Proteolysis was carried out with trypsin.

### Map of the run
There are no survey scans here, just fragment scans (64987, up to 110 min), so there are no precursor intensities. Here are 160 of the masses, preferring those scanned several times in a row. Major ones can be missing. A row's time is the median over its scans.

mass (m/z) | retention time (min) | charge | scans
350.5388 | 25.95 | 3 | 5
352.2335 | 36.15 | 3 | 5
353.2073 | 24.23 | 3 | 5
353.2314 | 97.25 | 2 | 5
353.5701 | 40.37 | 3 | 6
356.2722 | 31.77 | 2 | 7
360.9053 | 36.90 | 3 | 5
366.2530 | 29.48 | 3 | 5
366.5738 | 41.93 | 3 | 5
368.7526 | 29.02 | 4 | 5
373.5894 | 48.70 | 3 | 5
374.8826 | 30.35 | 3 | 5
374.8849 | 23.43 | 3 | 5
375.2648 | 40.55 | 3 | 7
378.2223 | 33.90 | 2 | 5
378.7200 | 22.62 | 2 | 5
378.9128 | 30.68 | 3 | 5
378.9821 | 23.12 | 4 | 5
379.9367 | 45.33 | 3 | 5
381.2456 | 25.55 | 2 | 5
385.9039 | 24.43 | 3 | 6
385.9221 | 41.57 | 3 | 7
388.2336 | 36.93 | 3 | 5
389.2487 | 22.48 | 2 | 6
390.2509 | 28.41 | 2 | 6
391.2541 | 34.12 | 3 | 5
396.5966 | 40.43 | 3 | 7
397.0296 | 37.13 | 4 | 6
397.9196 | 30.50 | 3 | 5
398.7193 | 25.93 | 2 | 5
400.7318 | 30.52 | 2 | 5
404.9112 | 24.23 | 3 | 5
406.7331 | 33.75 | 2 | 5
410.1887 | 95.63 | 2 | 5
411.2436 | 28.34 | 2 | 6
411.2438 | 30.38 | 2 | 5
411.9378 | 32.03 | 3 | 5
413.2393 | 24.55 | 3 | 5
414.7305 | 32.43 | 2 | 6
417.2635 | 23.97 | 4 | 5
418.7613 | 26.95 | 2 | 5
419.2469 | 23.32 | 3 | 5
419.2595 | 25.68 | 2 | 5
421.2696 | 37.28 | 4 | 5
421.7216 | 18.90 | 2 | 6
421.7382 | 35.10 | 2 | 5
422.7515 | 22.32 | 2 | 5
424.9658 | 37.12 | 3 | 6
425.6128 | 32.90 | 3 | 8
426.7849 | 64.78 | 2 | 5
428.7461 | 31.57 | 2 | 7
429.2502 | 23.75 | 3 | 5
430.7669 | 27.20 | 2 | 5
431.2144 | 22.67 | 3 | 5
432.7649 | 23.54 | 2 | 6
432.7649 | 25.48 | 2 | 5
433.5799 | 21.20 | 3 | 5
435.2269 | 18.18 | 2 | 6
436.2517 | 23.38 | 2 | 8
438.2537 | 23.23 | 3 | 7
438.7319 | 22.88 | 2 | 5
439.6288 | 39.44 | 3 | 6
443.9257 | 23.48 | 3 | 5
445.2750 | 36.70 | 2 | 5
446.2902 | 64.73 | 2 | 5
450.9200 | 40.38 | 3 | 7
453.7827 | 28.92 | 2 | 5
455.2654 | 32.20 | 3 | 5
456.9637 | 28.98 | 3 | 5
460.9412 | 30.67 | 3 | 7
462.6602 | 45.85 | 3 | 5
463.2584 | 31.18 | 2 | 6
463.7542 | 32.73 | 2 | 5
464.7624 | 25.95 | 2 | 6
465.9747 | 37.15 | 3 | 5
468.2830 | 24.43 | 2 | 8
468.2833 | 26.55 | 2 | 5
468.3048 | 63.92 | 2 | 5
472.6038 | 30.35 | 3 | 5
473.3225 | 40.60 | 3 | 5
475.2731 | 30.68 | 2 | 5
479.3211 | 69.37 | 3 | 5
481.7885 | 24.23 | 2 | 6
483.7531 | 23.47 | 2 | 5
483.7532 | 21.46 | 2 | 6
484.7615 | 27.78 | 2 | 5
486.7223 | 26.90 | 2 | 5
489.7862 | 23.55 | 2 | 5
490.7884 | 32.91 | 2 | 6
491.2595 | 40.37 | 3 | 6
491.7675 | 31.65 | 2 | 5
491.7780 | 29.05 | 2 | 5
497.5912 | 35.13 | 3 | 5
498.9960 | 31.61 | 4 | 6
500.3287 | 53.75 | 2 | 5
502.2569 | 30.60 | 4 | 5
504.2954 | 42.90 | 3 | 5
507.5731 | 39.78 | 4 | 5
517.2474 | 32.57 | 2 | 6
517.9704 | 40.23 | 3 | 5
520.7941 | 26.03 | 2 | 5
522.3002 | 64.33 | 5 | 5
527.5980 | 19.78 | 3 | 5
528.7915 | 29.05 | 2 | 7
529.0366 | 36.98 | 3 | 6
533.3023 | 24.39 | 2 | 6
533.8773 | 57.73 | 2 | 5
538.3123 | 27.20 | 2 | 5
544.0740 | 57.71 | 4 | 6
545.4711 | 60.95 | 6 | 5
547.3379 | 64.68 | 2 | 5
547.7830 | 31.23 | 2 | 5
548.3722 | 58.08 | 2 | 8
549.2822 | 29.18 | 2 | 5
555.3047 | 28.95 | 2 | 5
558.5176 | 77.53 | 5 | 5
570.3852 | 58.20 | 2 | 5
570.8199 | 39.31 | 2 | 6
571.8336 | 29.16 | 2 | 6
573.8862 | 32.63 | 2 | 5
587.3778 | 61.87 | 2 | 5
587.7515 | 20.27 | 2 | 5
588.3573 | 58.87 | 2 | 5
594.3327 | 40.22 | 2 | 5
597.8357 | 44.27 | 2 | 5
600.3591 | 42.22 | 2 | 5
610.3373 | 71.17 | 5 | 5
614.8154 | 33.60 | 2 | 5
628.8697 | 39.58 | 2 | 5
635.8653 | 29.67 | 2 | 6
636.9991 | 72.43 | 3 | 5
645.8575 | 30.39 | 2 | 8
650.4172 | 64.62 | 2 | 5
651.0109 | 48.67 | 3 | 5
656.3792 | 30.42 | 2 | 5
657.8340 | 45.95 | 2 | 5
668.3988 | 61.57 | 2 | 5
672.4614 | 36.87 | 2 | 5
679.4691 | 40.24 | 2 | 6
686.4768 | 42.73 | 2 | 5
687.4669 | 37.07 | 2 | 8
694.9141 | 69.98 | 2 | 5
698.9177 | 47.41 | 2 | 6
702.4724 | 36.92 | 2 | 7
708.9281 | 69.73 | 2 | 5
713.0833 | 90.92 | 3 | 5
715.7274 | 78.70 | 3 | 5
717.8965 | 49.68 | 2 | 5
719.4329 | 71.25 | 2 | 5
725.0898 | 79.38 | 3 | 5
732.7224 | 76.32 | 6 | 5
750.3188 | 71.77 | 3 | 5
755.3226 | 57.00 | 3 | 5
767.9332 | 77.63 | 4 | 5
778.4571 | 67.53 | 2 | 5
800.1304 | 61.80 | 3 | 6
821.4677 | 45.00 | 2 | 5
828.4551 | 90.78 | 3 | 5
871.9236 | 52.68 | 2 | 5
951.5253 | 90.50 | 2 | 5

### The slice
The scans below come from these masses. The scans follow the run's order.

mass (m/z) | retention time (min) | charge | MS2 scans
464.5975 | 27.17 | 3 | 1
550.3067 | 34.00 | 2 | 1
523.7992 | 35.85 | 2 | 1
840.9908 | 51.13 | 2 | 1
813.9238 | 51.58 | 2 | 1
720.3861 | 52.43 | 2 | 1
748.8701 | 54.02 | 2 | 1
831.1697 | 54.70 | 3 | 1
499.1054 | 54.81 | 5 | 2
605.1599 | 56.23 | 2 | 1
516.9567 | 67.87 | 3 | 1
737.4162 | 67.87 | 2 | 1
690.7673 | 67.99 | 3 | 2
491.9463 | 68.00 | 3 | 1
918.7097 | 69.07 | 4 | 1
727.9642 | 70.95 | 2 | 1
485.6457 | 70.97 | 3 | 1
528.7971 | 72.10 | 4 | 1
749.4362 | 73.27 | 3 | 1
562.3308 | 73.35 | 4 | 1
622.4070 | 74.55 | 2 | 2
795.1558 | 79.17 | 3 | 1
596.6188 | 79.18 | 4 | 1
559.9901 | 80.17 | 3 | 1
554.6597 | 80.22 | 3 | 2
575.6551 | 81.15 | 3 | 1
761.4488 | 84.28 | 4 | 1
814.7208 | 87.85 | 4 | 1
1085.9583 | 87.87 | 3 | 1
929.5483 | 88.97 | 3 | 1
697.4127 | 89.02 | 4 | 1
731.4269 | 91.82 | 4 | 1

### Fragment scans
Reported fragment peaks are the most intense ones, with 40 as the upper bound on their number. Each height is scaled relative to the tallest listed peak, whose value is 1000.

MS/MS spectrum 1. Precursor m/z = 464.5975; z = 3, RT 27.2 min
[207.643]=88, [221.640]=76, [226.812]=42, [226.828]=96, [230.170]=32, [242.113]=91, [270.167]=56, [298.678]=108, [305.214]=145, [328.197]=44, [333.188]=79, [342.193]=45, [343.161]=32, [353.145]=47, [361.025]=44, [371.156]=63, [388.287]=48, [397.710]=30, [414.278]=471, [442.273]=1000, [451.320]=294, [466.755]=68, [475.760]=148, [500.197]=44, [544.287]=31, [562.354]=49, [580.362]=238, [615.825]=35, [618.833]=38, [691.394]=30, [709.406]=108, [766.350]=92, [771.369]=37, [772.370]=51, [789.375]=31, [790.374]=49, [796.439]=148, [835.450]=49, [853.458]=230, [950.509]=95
Plausible peptides:
#1 (+304.21)-HPGSEEK(+304.21) 99%
Peak assignments: y1 at 451.320; y2 at 580.362; y3 at 709.406; y4 at 796.439; y5 at 853.458; y6 at 950.509; y6++ at 475.760; b1 at 442.273; b1++ at 221.640; b2++ at 270.167; b3++ at 298.678; b4++ at 342.193; y2-H2O at 562.354; y3-H2O at 691.394; y5-H2O at 835.450; y6-H2O++ at 466.755; b4-H2O++ at 333.188; b5-H2O++ at 397.710; a1 at 414.278; PGS internal at 242.113; PGSE internal at 371.156; PGSEE internal at 500.197; whole tag at 305.214

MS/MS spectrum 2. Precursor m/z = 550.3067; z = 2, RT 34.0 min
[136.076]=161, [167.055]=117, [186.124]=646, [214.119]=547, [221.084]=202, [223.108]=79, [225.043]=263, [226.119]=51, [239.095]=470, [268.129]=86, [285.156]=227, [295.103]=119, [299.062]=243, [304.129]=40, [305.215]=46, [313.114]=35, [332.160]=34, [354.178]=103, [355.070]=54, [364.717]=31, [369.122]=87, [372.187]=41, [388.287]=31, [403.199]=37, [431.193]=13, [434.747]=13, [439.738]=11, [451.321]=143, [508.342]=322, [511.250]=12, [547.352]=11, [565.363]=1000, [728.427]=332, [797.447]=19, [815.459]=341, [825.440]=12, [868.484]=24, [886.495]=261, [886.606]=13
Plausible peptides:
#1 NVASYGGK(+304.21) 99%
Peak assignments: y1 at 451.321; y2 at 508.342; y3 at 565.363; y4 at 728.427; y4++ at 364.717; y5 at 815.459; y6 at 886.495; b2 at 214.119; b3 at 285.156; b4 at 372.187; y3-H2O at 547.352; y5-H2O at 797.447; y6-H2O at 868.484; y6-H2O++ at 434.747; b3-NH3 at 268.129; b4-H2O at 354.178; a2 at 186.124; imm Y at 136.076; whole tag at 305.215

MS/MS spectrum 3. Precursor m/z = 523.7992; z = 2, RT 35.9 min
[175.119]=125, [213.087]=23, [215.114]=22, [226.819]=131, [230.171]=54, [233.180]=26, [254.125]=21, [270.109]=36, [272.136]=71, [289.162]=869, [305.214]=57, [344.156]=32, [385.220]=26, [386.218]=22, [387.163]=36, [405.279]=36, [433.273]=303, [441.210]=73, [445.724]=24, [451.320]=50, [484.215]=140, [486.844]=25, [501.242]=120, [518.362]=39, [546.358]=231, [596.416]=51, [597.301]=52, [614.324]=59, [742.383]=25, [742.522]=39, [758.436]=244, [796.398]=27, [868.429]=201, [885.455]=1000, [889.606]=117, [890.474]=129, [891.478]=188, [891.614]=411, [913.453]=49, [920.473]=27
Plausible peptides:
#1 (+304.21)-QLPDGGR 45%
Peak assignments: y1 at 175.119; y3 at 289.162; y5 at 501.242; y6 at 614.324; b1 at 433.273; b2 at 546.358; b4 at 758.436; y2-NH3 at 215.114; y3-NH3 at 272.136; y4-NH3 at 387.163; y5-NH3 at 484.215; y6-NH3 at 597.301; a1 at 405.279; a2 at 518.362; PD internal at 213.087; PDG internal at 270.109; whole tag at 305.214

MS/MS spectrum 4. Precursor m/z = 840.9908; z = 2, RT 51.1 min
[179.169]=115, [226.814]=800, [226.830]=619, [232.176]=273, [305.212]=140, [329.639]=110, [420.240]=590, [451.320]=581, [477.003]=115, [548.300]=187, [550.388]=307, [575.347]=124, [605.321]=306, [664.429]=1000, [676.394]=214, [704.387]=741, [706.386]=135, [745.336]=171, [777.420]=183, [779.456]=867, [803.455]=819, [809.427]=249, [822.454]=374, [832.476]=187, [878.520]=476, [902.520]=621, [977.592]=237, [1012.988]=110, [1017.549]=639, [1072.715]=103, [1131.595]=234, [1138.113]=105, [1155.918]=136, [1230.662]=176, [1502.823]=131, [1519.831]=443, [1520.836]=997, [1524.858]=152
Plausible peptides:
#1 (+304.21)-DQGVVVN(+0.98)NVK(+304.21) 99%
Peak assignments: y1 at 451.320; y2 at 550.388; y3 at 664.429; y4 at 779.456; y5 at 878.520; y6 at 977.592; b1 at 420.240; b2 at 548.300; b3 at 605.321; b4 at 704.387; b5 at 803.455; b6 at 902.520; b7 at 1017.549; b8 at 1131.595; b9 at 1230.662; a4 at 676.394; prec-NH3++ at 832.476; whole tag at 305.212

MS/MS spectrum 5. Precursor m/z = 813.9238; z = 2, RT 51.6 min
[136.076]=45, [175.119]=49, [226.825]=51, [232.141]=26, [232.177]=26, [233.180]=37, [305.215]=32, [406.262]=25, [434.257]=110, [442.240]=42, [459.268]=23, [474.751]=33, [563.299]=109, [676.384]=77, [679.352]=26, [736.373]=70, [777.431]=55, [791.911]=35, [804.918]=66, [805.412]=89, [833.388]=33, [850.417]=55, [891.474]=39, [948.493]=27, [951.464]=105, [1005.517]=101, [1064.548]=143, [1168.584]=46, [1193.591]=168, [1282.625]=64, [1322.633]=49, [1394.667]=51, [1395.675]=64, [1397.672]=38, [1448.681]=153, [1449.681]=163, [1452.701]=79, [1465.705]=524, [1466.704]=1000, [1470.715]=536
Plausible peptides:
#1 (+304.21)-EELTNGGYNIGR 99%
Peak assignments: y1 at 175.119; y2 at 232.141; y4 at 459.268; y6 at 679.352; y7 at 736.373; y8 at 850.417; y9 at 951.464; y10 at 1064.548; y11 at 1193.591; b1 at 434.257; b2 at 563.299; b3 at 676.384; b4 at 777.431; b5 at 891.474; b6 at 948.493; b7 at 1005.517; b8 at 1168.584; b9 at 1282.625; y4-NH3 at 442.240; y8-NH3 at 833.388; a1 at 406.262; prec-H2O++ at 804.918; prec-NH3++ at 805.412; imm Y at 136.076; whole tag at 305.215

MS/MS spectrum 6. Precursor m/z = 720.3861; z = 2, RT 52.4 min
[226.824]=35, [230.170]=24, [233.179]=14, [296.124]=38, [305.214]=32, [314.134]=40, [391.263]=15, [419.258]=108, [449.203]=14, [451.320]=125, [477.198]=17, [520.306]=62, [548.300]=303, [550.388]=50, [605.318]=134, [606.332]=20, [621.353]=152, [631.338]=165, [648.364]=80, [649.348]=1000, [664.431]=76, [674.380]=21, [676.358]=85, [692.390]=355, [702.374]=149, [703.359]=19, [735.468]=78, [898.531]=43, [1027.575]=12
Plausible peptides:
#1 LDPSEYANVK(+304.21) 90%
Peak assignments: y1 at 451.320; y2 at 550.388; y3 at 664.431; y4 at 735.468; y5 at 898.531; y6 at 1027.575; y8++ at 606.332; whole tag at 305.214

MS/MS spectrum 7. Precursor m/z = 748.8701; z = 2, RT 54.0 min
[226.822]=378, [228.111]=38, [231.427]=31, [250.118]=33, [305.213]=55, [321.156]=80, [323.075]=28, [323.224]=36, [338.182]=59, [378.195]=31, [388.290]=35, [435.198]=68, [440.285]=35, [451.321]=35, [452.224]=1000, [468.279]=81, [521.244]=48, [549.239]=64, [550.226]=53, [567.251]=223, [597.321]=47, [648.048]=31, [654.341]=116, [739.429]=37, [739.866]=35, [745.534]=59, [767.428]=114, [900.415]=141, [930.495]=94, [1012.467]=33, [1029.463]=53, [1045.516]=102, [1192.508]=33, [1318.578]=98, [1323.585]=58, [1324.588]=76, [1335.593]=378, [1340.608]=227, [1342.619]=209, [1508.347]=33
Plausible peptides:
#1 (+304.21)-YEGLYN(+0.98)NYR 99%
Peak assignments: y2 at 338.182; y3 at 452.224; y4 at 567.251; y7 at 900.415; y8 at 1029.463; b1 at 468.279; b2 at 597.321; b3 at 654.341; b4 at 767.428; b5 at 930.495; b6 at 1045.516; y2-NH3 at 321.156; y3-NH3 at 435.198; y4-H2O at 549.239; y4-NH3 at 550.226; a1 at 440.285; a4 at 739.429; prec-H2O++ at 739.866; whole tag at 305.213

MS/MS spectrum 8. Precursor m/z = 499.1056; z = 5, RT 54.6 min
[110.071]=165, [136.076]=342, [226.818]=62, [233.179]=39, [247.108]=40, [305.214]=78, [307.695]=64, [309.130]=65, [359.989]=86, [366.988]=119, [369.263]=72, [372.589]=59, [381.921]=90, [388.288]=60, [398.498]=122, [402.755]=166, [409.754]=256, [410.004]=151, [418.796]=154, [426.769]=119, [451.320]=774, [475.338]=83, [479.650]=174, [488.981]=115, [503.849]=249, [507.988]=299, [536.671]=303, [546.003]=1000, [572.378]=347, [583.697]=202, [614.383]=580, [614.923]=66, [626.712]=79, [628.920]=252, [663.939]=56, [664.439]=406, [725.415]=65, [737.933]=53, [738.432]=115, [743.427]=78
Plausible peptides:
#1 (+304.21)-K(+304.21)VIGHLAHGNLEYK(+304.21) 99%
Peak assignments: y1 at 451.320; y2 at 614.383; y2++ at 307.695; y3 at 743.427; b1++ at 369.263; b2++ at 418.796; b3++ at 475.338; b4++ at 503.849; b5++ at 572.378; b5+++ at 381.921; b6++ at 628.920; b7++ at 664.439; b8+++ at 488.981; b9+++ at 507.988; b10+++ at 546.003; b11+++ at 583.697; b12+++ at 626.712; y3-H2O at 725.415; HGN internal at 309.130; imm H at 110.071; imm Y at 136.076; whole tag at 305.214

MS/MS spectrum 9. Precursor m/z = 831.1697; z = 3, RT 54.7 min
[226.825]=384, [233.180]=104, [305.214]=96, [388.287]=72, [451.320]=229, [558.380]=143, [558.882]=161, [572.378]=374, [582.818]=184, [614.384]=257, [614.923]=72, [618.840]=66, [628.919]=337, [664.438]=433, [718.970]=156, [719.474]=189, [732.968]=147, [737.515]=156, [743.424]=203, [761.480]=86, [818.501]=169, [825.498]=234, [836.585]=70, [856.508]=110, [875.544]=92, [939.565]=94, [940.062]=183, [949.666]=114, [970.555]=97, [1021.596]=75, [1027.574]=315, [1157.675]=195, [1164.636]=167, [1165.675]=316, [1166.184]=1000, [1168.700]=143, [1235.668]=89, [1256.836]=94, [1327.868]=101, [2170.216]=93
The same neutral mass as scan 8, in a different charge state and at about the same time. The peaks in common include that scan's b5++, b6++, b7++, y1, y2 and y3.
Plausible peptides:
#1 (+304.21)-K(+304.21)VIGHLAHGNLEYK(+304.21) 99%
Peak assignments: y1 at 451.320; y2 at 614.384; y3 at 743.424; y4 at 856.508; y5 at 970.555; y6 at 1027.574; y7 at 1164.636; y7++ at 582.818; y8 at 1235.668; b1 at 737.515; b2 at 836.585; b3 at 949.666; b5++ at 572.378; b6 at 1256.836; b6++ at 628.919; b7 at 1327.868; b7++ at 664.438; b8++ at 732.968; b9++ at 761.480; b10++ at 818.501; b12++ at 939.565; prec-NH3+++ at 825.498; whole tag at 305.214; b12++ 13C at 940.062

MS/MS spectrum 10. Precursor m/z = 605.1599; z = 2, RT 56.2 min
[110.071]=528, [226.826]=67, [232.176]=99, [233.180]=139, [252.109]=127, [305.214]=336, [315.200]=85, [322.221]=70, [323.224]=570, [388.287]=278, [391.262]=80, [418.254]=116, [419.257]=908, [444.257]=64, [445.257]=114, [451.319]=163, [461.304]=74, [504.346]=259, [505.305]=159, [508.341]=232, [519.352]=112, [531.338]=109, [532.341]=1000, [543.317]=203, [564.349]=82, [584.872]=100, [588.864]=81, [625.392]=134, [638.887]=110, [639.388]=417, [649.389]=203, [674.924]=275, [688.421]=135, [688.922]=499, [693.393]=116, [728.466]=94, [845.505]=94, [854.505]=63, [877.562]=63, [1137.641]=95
Plausible peptides: no reliable match

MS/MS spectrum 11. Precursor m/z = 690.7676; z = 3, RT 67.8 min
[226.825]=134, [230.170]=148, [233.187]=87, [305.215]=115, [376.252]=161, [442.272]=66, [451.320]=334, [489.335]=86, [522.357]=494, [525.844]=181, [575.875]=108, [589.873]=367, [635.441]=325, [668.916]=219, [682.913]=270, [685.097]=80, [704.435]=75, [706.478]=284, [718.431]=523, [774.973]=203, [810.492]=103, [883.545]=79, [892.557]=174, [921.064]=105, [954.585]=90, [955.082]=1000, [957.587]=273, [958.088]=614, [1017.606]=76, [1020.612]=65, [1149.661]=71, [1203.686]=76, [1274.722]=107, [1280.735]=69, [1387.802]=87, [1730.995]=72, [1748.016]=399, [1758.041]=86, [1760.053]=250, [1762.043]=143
Plausible peptides:
#1 (+304.21)-ALK(+304.21)EQWAIAK(+304.21) 99%
Peak assignments: y1 at 451.320; y2 at 522.357; y3 at 635.441; y4 at 706.478; y5 at 892.557; y6 at 1020.612; y7 at 1149.661; b1 at 376.252; b2 at 489.335; b4++ at 525.844; b5++ at 589.873; b6++ at 682.913; b7++ at 718.431; b8++ at 774.973; b9++ at 810.492; prec-NH3+++ at 685.097; whole tag at 305.215

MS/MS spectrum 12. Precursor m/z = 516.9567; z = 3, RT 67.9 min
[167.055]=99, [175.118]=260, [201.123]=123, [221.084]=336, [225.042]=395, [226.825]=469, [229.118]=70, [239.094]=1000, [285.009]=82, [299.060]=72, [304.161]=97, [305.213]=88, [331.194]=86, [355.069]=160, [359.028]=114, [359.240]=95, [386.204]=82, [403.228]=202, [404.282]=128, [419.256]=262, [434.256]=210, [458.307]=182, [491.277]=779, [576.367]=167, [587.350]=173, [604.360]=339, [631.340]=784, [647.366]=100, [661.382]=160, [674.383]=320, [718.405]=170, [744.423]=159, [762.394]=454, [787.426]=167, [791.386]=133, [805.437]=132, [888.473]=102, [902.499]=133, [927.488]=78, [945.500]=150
Plausible peptides:
#1 (+304.21)-EGLGGSLDLVER 99%
Peak assignments: y1 at 175.118; y2 at 304.161; y3 at 403.228; y5 at 631.340; y6 at 744.423; y8 at 888.473; y9 at 945.500; b1 at 434.256; b2 at 491.277; b3 at 604.360; b4 at 661.382; b5 at 718.405; b6 at 805.437; y3-NH3 at 386.204; y9-H2O at 927.488; b6-H2O at 787.426; a3 at 576.367; SL internal at 201.123; LD internal at 229.118; whole tag at 305.213

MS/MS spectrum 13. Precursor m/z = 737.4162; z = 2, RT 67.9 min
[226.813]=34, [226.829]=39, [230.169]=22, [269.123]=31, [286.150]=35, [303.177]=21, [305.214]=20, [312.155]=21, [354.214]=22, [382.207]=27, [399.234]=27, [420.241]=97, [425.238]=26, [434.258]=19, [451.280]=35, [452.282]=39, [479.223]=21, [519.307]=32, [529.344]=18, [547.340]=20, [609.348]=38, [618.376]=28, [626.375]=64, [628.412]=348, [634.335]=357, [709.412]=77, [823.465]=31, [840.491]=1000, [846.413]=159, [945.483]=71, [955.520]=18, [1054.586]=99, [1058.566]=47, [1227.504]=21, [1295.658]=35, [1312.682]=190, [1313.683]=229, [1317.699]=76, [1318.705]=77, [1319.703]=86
Plausible peptides:
#1 (+304.21)-DVDPDVLLQR 99%
Peak assignments: y2 at 303.177; y4 at 529.344; y5 at 628.412; y7 at 840.491; y8 at 955.520; y9 at 1054.586; b1 at 420.241; b2 at 519.307; b3 at 634.335; b5 at 846.413; b6 at 945.483; b7 at 1058.566; y2-NH3 at 286.150; y3-NH3 at 399.234; y7-NH3 at 823.465; VDP internal at 312.155; PDVL internal at 425.238; whole tag at 305.214

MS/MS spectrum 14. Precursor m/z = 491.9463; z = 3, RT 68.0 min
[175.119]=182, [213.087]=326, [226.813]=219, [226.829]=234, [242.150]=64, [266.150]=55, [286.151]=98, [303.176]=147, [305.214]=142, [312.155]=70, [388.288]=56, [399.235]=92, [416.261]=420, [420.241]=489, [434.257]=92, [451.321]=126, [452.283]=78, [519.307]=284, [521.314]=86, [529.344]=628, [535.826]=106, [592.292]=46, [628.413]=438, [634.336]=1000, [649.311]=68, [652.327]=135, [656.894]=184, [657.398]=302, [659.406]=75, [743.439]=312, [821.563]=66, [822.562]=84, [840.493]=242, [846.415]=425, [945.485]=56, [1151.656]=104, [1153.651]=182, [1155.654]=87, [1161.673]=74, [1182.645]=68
The same neutral mass as scan 13, in a different charge state and at about the same time. The peaks in common include that scan's b2, b3, b5, b6, y2, y4, y5 and y7.
Plausible peptides:
#1 (+304.21)-DVDPDVLLQR 99%
Peak assignments: y1 at 175.119; y2 at 303.176; y3 at 416.261; y4 at 529.344; y5 at 628.413; y6 at 743.439; y7 at 840.493; b1 at 420.241; b2 at 519.307; b3 at 634.336; b5 at 846.415; b6 at 945.485; y2-NH3 at 286.151; y3-NH3 at 399.235; DP internal at 213.087; LQ internal at 242.150; VDP internal at 312.155; whole tag at 305.214

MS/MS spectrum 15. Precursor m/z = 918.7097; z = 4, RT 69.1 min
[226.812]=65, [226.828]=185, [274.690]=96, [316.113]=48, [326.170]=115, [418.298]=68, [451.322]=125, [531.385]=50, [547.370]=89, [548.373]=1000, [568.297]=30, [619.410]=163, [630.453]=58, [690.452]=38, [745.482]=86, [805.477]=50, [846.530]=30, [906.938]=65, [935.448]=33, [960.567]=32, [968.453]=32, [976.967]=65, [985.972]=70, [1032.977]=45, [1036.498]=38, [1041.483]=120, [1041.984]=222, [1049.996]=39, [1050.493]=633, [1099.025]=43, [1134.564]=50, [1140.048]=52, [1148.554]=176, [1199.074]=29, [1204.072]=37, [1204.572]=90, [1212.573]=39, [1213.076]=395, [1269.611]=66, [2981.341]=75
Plausible peptides:
#1 (+304.21)-LLVDTNGNNGEDHEGTEPVEIEAEDAAPK(+304.21) 99%
Peak assignments: y1 at 451.322; y2 at 548.373; y2++ at 274.690; y3 at 619.410; y4 at 690.452; y5 at 805.477; b1 at 418.298; b2 at 531.385; b3 at 630.453; b4 at 745.482; b5 at 846.530; b6 at 960.567; b14++ at 906.938; b15++ at 935.448; b16++ at 985.972; b17++ at 1050.493; b18++ at 1099.025; b19++ at 1148.554; b20++ at 1213.076; b21++ at 1269.611; b16-H2O++ at 976.967; b17-H2O++ at 1041.483; b17-NH3++ at 1041.984; b19-NH3++ at 1140.048; b20-H2O++ at 1204.072; b20-NH3++ at 1204.572; AED internal at 316.113; EPV internal at 326.170; PVEIE internal at 568.297

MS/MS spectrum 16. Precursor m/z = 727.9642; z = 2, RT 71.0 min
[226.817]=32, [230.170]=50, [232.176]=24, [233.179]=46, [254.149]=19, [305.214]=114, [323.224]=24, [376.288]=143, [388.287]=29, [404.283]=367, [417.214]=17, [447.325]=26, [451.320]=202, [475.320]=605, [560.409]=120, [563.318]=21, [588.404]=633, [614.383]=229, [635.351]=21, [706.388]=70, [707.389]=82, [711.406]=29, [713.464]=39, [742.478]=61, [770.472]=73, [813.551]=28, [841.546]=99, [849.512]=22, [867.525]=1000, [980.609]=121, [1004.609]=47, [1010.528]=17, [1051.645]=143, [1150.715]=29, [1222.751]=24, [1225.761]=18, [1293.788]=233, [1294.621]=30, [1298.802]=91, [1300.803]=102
Plausible peptides:
#1 (+304.21)-VALPGVYK(+304.21) 99%
Peak assignments: y1 at 451.320; y2 at 614.383; y4 at 770.472; y5 at 867.525; y6 at 980.609; y7 at 1051.645; b1 at 404.283; b2 at 475.320; b3 at 588.404; b5 at 742.478; b6 at 841.546; b7 at 1004.609; a1 at 376.288; a2 at 447.325; a3 at 560.409; a6 at 813.551; PGV internal at 254.149; PGVY internal at 417.214; whole tag at 305.214

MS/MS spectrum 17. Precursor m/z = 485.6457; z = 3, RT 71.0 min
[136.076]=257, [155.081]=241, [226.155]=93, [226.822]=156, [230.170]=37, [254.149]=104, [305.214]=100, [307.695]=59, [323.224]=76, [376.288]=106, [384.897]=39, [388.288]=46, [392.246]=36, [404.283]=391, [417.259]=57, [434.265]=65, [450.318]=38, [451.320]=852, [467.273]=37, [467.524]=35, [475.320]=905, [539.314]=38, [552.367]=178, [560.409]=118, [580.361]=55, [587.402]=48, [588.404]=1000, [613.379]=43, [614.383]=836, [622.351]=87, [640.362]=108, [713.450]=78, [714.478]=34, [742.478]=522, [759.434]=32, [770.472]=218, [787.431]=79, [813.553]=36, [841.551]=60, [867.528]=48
Same neutral mass as scan 16, in a different charge state and at about the same time. Shared peaks include that scan's b2, b3, b5, b6, y1, y2, y4 and y5.
Plausible peptides:
#1 (+304.21)-VALPGVYK(+304.21) 99%
Peak assignments: y1 at 451.320; y2 at 614.383; y2++ at 307.695; y3 at 713.450; y4 at 770.472; y5 at 867.528; y5++ at 434.265; b1 at 404.283; b2 at 475.320; b3 at 588.404; b5 at 742.478; b6 at 841.551; a1 at 376.288; a3 at 560.409; a6 at 813.553; PG internal at 155.081; PGV internal at 254.149; imm Y at 136.076; whole tag at 305.214

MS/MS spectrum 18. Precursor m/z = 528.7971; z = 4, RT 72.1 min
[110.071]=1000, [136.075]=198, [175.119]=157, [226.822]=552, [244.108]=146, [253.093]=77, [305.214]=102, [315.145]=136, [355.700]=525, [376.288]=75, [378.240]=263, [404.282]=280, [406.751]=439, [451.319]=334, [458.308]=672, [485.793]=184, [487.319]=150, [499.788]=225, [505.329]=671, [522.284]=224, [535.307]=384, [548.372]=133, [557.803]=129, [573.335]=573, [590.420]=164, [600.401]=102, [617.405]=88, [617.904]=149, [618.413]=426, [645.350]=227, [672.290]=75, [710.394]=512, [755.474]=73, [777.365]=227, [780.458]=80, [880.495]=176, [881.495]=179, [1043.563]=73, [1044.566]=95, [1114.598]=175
Plausible peptides:
#1 (+304.21)-VTIHGWAYGIHDGLLR 99%
Peak assignments: y1 at 175.119; y4 at 458.308; y5 at 573.335; y6 at 710.394; y6++ at 355.700; y8 at 880.495; y9 at 1043.563; y9++ at 522.284; y10 at 1114.598; y10++ at 557.803; b1 at 404.282; b2 at 505.329; b3 at 618.413; b4 at 755.474; b4++ at 378.240; b5++ at 406.751; b6++ at 499.788; b7++ at 535.307; b9++ at 645.350; b2-H2O at 487.319; b3-H2O at 600.401; a1 at 376.288; a3 at 590.420; GW internal at 244.108; HD internal at 253.093; GWA internal at 315.145; imm H at 110.071; imm Y at 136.075; whole tag at 305.214; y8 13C at 881.495; y9 13C at 1044.566

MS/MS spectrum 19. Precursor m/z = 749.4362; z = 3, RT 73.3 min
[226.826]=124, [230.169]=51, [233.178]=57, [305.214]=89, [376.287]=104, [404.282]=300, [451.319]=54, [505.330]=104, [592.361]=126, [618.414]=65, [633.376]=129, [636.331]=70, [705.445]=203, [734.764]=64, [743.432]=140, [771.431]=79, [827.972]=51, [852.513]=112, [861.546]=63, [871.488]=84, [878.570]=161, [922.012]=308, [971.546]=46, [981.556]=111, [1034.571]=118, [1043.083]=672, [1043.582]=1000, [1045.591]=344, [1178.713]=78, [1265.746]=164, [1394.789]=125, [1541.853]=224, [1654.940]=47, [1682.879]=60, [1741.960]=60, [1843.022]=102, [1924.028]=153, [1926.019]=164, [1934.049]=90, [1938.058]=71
Plausible peptides:
#1 (+304.21)-VTSIFESSNVGTLK(+304.21)R 99%
Peak assignments: y5 at 878.570; y8 at 1178.713; y9 at 1265.746; y9++ at 633.376; y10 at 1394.789; y11 at 1541.853; y11++ at 771.431; y12 at 1654.940; y12++ at 827.972; y13 at 1741.960; y13++ at 871.488; y14 at 1843.022; y14++ at 922.012; b1 at 404.282; b2 at 505.330; b3 at 592.361; b4 at 705.445; b5 at 852.513; b6 at 981.556; y5-NH3 at 861.546; a1 at 376.287; prec-H2O+++ at 743.432; whole tag at 305.214

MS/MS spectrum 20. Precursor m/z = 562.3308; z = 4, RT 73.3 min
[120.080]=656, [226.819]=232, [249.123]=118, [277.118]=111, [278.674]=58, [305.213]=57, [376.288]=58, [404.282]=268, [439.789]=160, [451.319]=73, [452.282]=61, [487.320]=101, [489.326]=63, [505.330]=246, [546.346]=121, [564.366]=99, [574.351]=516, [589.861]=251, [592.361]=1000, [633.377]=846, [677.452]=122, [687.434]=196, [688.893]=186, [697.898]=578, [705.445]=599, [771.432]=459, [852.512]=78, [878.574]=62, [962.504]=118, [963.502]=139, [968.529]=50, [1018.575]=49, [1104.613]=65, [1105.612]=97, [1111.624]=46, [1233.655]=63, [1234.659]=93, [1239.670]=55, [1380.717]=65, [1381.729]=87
Same neutral mass as scan 19, at another charge and at about the same time. The peaks in common include scan 19's b1, b2, b3, b4, b5, y5, y9++ and y11++.
Plausible peptides:
#1 (+304.21)-VTSIFESSNVGTLK(+304.21)R 99%
Peak assignments: y5 at 878.574; y5++ at 439.789; y6++ at 489.326; y7++ at 546.346; y8++ at 589.861; y9++ at 633.377; y10++ at 697.898; y11++ at 771.432; b1 at 404.282; b2 at 505.330; b3 at 592.361; b4 at 705.445; b5 at 852.512; y10-H2O++ at 688.893; b2-H2O at 487.320; b3-H2O at 574.351; b4-H2O at 687.434; a1 at 376.288; a3 at 564.366; a4 at 677.452; FE-CO internal at 249.123; FE internal at 277.118; imm F at 120.080; whole tag at 305.213

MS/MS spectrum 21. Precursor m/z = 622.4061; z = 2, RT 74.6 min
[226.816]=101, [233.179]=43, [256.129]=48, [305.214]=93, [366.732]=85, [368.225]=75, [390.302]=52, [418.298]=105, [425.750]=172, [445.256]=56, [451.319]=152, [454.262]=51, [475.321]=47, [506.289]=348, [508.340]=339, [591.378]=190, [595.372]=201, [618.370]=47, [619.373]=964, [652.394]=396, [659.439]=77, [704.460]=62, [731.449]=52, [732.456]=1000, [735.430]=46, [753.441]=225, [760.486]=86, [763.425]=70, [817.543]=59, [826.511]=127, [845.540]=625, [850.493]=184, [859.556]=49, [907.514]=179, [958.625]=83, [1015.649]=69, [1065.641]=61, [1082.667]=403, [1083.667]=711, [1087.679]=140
Plausible peptides:
#1 (+304.21)-IASIAVPLR 90%
Peak assignments: y8 at 826.511; b1 at 418.298; b5 at 760.486; b6 at 859.556; y3-NH3 at 368.225; a1 at 390.302; whole tag at 305.214

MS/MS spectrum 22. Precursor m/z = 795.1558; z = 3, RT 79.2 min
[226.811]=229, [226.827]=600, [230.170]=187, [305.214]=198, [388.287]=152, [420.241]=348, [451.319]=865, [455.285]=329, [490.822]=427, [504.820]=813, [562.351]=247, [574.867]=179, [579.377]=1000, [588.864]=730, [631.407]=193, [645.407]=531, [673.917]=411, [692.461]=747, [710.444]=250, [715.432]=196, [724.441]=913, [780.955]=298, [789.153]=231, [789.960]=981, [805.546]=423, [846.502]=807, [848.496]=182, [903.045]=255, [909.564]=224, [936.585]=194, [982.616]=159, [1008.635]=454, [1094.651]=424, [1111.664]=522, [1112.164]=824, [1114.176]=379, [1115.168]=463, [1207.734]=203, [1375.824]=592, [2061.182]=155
Plausible peptides:
#1 (+304.21)-DGK(+304.21)VPALGTMLIQK(+304.21) 99%
Peak assignments: y1 at 451.319; y2 at 579.377; y3 at 692.461; y4 at 805.546; y5 at 936.585; y7 at 1094.651; y8 at 1207.734; y10 at 1375.824; y13++ at 982.616; b1 at 420.241; b3 at 909.564; b3++ at 455.285; b4 at 1008.635; b4++ at 504.820; b6++ at 588.864; b7++ at 645.407; b8++ at 673.917; b9++ at 724.441; b10++ at 789.960; b11++ at 846.502; b12++ at 903.045; y2-NH3 at 562.351; b9-H2O++ at 715.432; b10-H2O++ at 780.955; prec-H2O+++ at 789.153; whole tag at 305.214

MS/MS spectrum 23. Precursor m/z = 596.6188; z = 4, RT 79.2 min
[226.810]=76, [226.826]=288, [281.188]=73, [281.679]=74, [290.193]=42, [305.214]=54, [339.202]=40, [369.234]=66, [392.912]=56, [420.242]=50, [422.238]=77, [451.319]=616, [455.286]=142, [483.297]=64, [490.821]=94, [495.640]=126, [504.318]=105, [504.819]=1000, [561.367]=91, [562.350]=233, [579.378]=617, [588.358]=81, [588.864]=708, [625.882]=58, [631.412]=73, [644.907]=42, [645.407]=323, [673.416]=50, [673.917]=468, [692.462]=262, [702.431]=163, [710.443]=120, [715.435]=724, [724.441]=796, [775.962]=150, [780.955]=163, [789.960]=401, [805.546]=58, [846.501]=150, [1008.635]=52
Same neutral mass as scan 22, in a different charge state and at about the same time. Shared peaks include scan 22's b8++, b9++, b10++, b11++, y1, y2, y3 and y4.
Plausible peptides:
#1 (+304.21)-DGK(+304.21)VPALGTMLIQK(+304.21) 99%
Peak assignments: y1 at 451.319; y2 at 579.378; y2++ at 290.193; y3 at 692.462; y4 at 805.546; b1 at 420.242; b3++ at 455.286; b4 at 1008.635; b4++ at 504.819; b6++ at 588.864; b7++ at 645.407; b8++ at 673.917; b9++ at 724.441; b10++ at 789.960; b11++ at 846.501; y2-H2O at 561.367; y2-NH3 at 562.350; y2-NH3++ at 281.679; b9-H2O++ at 715.435; b10-H2O++ at 780.955; PALG internal at 339.202; whole tag at 305.214

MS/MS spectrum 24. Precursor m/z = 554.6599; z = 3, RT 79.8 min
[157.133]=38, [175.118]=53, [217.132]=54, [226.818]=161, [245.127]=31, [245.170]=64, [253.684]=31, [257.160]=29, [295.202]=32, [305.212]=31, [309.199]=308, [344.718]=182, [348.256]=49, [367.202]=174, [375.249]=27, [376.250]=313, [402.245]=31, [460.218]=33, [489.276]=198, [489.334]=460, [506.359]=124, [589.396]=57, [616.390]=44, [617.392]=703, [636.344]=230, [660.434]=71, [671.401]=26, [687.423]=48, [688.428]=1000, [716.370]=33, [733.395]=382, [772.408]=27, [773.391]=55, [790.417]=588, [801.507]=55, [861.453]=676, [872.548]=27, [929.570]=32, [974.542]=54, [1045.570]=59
Plausible peptides:
#1 (+304.21)-ALQAIAGPFSQVR 99%
Peak assignments: y1 at 175.118; y3 at 402.245; y4 at 489.276; y5 at 636.344; y6 at 733.395; y6++ at 367.202; y7 at 790.417; y8 at 861.453; y9 at 974.542; y10 at 1045.570; b1 at 376.250; b2 at 489.334; b3 at 617.392; b4 at 688.428; b5 at 801.507; b6 at 872.548; b7 at 929.570; y2-NH3 at 257.160; y6-NH3 at 716.370; y7-H2O at 772.408; y7-NH3 at 773.391; b4-NH3 at 671.401; a1 at 348.256; a3 at 589.396; a4 at 660.434; PF-CO internal at 217.132; PF internal at 245.127; PFSQ internal at 460.218; whole tag at 305.212

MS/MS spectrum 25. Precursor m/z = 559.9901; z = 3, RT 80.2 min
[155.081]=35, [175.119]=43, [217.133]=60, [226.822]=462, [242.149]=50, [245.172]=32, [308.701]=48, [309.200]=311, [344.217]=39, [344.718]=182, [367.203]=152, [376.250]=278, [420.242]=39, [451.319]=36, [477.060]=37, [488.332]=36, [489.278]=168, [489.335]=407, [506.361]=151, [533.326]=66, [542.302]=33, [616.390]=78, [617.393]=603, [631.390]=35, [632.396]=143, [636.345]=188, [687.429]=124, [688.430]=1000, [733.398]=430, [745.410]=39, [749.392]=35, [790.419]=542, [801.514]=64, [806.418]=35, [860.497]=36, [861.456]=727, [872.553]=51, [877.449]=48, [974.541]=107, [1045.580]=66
Plausible peptides: no reliable match

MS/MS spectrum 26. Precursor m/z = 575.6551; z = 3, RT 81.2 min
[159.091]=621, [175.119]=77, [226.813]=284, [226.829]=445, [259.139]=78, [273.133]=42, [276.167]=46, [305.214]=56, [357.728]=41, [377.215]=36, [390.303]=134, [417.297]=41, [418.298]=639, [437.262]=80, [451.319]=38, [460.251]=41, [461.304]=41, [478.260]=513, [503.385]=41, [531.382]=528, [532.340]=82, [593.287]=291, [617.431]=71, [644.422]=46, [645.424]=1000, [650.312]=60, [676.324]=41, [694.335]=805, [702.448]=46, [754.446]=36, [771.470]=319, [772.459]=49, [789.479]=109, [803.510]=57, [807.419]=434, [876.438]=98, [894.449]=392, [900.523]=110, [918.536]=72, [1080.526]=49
Plausible peptides:
#1 (+304.21)-LINWSLTDTTTR 99%
Peak assignments: y1 at 175.119; y2 at 276.167; y3 at 377.215; y4 at 478.260; y5 at 593.287; y6 at 694.335; y7 at 807.419; y8 at 894.449; y9 at 1080.526; b1 at 418.298; b2 at 531.382; b3 at 645.424; b5 at 918.536; y2-NH3 at 259.139; y4-H2O at 460.251; y6-H2O at 676.324; y8-H2O at 876.438; b5-H2O at 900.523; a1 at 390.303; a2 at 503.385; a3 at 617.431; imm W at 159.091; whole tag at 305.214

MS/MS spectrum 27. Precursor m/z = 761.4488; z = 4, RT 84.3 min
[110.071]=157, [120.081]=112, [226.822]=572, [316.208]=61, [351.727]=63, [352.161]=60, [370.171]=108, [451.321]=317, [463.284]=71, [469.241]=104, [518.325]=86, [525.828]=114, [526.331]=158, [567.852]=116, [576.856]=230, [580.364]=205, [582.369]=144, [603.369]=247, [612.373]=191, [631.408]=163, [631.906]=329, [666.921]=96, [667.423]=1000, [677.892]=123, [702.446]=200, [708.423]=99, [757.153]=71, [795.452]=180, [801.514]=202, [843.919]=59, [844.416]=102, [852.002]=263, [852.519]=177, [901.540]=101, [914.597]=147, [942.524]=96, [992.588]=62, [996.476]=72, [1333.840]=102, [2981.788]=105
Plausible peptides:
#1 (+304.21)-TK(+304.21)PDIVAPGTNVLSVFSQEK(+304.21) 99%
Peak assignments: y1 at 451.321; y2 at 580.364; y3 at 708.423; y4 at 795.452; y5 at 942.524; b4++ at 525.828; b5++ at 582.369; b6++ at 631.906; b7 at 1333.840; b7++ at 667.423; b11++ at 852.002; b12++ at 901.540; b14-H2O++ at 992.588; PGTN internal at 370.171; PGTNV internal at 469.241; imm F at 120.081

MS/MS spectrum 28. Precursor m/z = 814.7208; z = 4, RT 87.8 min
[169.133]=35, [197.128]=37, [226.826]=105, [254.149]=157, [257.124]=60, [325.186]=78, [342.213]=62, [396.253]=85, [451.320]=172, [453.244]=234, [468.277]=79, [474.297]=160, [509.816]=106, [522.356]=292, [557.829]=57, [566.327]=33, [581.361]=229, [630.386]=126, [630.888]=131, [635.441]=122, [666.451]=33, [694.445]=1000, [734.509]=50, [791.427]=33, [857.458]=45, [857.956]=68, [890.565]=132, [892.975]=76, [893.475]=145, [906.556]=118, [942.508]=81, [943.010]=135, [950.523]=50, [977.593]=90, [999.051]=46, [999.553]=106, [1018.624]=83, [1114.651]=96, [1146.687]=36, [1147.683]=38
Plausible peptides:
#1 (+304.21)-YLIPVGAQLLVADQQEVHAGDVIAK(+304.21) 99%
Peak assignments: y1 at 451.320; y2 at 522.356; y3 at 635.441; y4 at 734.509; y6 at 906.556; y7 at 977.593; y8 at 1114.651; y8++ at 557.829; y13++ at 857.458; y14++ at 892.975; y15++ at 942.508; y16++ at 999.051; b1 at 468.277; b2 at 581.361; b3 at 694.445; b5 at 890.565; b7 at 1018.624; b8 at 1146.687; y12-NH3++ at 791.427; a3 at 666.451; PV-CO internal at 169.133; PV internal at 197.128; PVG internal at 254.149; QQ internal at 257.124; PVGA internal at 325.186; PVGAQ internal at 453.244; PVGAQL internal at 566.327; y13++ 13C at 857.956; y14++ 13C at 893.475; y15++ 13C at 943.010; y16++ 13C at 999.553; b8 13C at 1147.683

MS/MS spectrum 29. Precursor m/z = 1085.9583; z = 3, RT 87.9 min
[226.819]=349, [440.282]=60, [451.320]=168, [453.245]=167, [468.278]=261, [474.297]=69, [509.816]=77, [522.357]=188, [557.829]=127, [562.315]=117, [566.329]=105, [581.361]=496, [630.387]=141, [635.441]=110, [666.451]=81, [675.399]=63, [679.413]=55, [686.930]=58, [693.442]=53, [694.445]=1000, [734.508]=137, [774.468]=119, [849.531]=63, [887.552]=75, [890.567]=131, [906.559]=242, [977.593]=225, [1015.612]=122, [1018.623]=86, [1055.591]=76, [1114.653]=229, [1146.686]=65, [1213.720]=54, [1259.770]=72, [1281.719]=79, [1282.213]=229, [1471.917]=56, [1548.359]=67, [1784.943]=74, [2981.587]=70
The same neutral mass as scan 28, in a different charge state and at about the same time. Shared peaks include that scan's y1, y2, y3, y4, y6, y7, y8 and y8++.
Plausible peptides:
#1 (+304.21)-YLIPVGAQLLVADQQEVHAGDVIAK(+304.21) 99%
Peak assignments: y1 at 451.320; y2 at 522.357; y3 at 635.441; y4 at 734.508; y5 at 849.531; y6 at 906.559; y7 at 977.593; y8 at 1114.653; y8++ at 557.829; y9 at 1213.720; y14 at 1784.943; y17++ at 1055.591; y22++ at 1281.719; b1 at 468.278; b2 at 581.361; b3 at 694.445; b5 at 890.567; b7 at 1018.623; b8 at 1146.686; b9 at 1259.770; b11 at 1471.917; a1 at 440.282; a3 at 666.451; PVGAQ internal at 453.245; PVGAQL internal at 566.329; y22++ 13C at 1282.213

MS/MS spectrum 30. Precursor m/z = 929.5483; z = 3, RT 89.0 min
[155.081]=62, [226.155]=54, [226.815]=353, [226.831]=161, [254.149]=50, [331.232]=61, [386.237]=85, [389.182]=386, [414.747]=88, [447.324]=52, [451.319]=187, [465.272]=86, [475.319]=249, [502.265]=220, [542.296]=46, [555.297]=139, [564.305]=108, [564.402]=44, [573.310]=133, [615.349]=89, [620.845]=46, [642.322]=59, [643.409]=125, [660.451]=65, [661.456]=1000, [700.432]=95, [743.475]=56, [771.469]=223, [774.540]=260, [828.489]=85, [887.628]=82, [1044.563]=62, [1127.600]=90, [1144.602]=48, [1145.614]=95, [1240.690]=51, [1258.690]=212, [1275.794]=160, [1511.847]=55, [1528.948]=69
Plausible peptides:
#1 (+304.21)-GLPAGAGTDTLPGVPYQILPLK(+304.21) 99%
Peak assignments: y1 at 451.319; y2 at 564.402; y3 at 661.456; y3++ at 331.232; y4 at 774.540; y5 at 887.628; y8 at 1275.794; y11 at 1528.948; b2 at 475.319; b4 at 643.409; b5 at 700.432; b6 at 771.469; b7 at 828.489; b9 at 1044.563; b10 at 1145.614; b11 at 1258.690; b14 at 1511.847; b10-H2O at 1127.600; b11-H2O at 1240.690; a2 at 447.324; a6 at 743.475; PG internal at 155.081; PGV internal at 254.149; PYQ internal at 389.182; PYQI internal at 502.265; PYQIL internal at 615.349; PGVPYQ internal at 642.322

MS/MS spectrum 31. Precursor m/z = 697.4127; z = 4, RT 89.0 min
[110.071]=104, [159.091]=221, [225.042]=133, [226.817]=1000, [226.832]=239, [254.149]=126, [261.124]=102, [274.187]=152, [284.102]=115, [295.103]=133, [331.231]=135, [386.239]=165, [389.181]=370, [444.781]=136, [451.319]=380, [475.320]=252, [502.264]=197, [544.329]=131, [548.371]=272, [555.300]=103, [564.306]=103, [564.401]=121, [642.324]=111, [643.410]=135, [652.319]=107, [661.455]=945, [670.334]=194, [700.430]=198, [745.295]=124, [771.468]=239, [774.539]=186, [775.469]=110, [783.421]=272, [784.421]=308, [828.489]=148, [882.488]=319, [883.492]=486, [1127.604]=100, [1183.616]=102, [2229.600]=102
Same neutral mass as scan 30, in a different charge state and at about the same time. The peaks in common include scan 30's b5, b6, b7, y1, y2, y3, y3++ and y4.
Plausible peptides:
#1 (+304.21)-GLPAGAGTDTLPGVPYQILPLK(+304.21) 90%
Peak assignments: y1 at 451.319; y2 at 564.401; y3 at 661.455; y3++ at 331.231; y4 at 774.539; b2 at 475.320; b4 at 643.410; b5 at 700.430; b6 at 771.468; b7 at 828.489; b10-H2O at 1127.604; PGV internal at 254.149; PYQ internal at 389.181; PYQI internal at 502.264; PGVPYQ internal at 642.324

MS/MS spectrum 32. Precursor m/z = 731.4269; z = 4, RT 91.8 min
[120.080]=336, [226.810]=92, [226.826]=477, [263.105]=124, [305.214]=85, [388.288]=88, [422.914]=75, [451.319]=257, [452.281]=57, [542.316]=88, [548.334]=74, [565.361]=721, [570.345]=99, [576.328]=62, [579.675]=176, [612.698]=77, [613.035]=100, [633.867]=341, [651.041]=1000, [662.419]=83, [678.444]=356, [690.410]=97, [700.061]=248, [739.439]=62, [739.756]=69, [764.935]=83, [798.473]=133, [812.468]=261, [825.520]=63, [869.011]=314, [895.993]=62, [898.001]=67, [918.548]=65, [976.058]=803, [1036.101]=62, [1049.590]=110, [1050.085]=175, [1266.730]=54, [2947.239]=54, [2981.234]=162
Plausible peptides:
#1 (+304.21)-ERK(+304.21)EDIPFLVDFFLNK(+304.21) 99%
Peak assignments: y1 at 451.319; y2 at 565.361; y3 at 678.444; y4 at 825.520; b5 at 1266.730; b5++ at 633.867; b5+++ at 422.914; b6++ at 690.410; b8++ at 812.468; b9++ at 869.011; b9+++ at 579.675; b10++ at 918.548; b10+++ at 612.698; b11++ at 976.058; b11+++ at 651.041; b12++ at 1049.590; b12+++ at 700.061; y2-NH3 at 548.334; imm F at 120.080; whole tag at 305.214; b10+++ 13C at 613.035; b12++ 13C at 1050.085

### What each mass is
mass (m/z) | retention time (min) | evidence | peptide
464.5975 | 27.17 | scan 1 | (+304.21)-HPGSEEK(+304.21)
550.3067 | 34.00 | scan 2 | NVASYGGK(+304.21)
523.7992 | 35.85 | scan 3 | (+304.21)-QLPDGGR (only a guess)
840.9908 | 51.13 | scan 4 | (+304.21)-DQGVVVN(+0.98)NVK(+304.21)
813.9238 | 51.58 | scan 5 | (+304.21)-EELTNGGYNIGR
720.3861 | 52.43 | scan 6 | LDPSEYANVK(+304.21)
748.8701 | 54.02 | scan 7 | (+304.21)-YEGLYN(+0.98)NYR
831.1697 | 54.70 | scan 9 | (+304.21)-K(+304.21)VIGHLAHGNLEYK(+304.21)
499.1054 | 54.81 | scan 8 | (+304.21)-K(+304.21)VIGHLAHGNLEYK(+304.21)
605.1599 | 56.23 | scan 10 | unassigned
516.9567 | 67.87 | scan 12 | (+304.21)-EGLGGSLDLVER
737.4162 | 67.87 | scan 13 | (+304.21)-DVDPDVLLQR
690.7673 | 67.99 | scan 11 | (+304.21)-ALK(+304.21)EQWAIAK(+304.21)
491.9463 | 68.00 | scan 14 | (+304.21)-DVDPDVLLQR
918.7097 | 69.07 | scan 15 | (+304.21)-LLVDTNGNNGEDHEGTEPVEIEAEDAAPK(+304.21)
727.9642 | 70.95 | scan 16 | (+304.21)-VALPGVYK(+304.21)
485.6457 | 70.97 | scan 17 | (+304.21)-VALPGVYK(+304.21)
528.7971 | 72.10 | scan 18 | (+304.21)-VTIHGWAYGIHDGLLR
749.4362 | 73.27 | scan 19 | (+304.21)-VTSIFESSNVGTLK(+304.21)R
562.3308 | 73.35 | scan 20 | (+304.21)-VTSIFESSNVGTLK(+304.21)R
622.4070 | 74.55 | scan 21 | (+304.21)-IASIAVPLR
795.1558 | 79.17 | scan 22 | (+304.21)-DGK(+304.21)VPALGTMLIQK(+304.21)
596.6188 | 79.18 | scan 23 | (+304.21)-DGK(+304.21)VPALGTMLIQK(+304.21)
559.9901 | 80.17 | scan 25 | unassigned
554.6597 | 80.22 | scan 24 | (+304.21)-ALQAIAGPFSQVR
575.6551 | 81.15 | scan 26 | (+304.21)-LINWSLTDTTTR
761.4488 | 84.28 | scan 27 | (+304.21)-TK(+304.21)PDIVAPGTNVLSVFSQEK(+304.21)
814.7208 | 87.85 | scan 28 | (+304.21)-YLIPVGAQLLVADQQEVHAGDVIAK(+304.21)
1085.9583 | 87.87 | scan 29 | (+304.21)-YLIPVGAQLLVADQQEVHAGDVIAK(+304.21)
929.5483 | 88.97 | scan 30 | (+304.21)-GLPAGAGTDTLPGVPYQILPLK(+304.21)
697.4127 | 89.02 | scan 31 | (+304.21)-GLPAGAGTDTLPGVPYQILPLK(+304.21)
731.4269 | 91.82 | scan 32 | (+304.21)-ERK(+304.21)EDIPFLVDFFLNK(+304.21)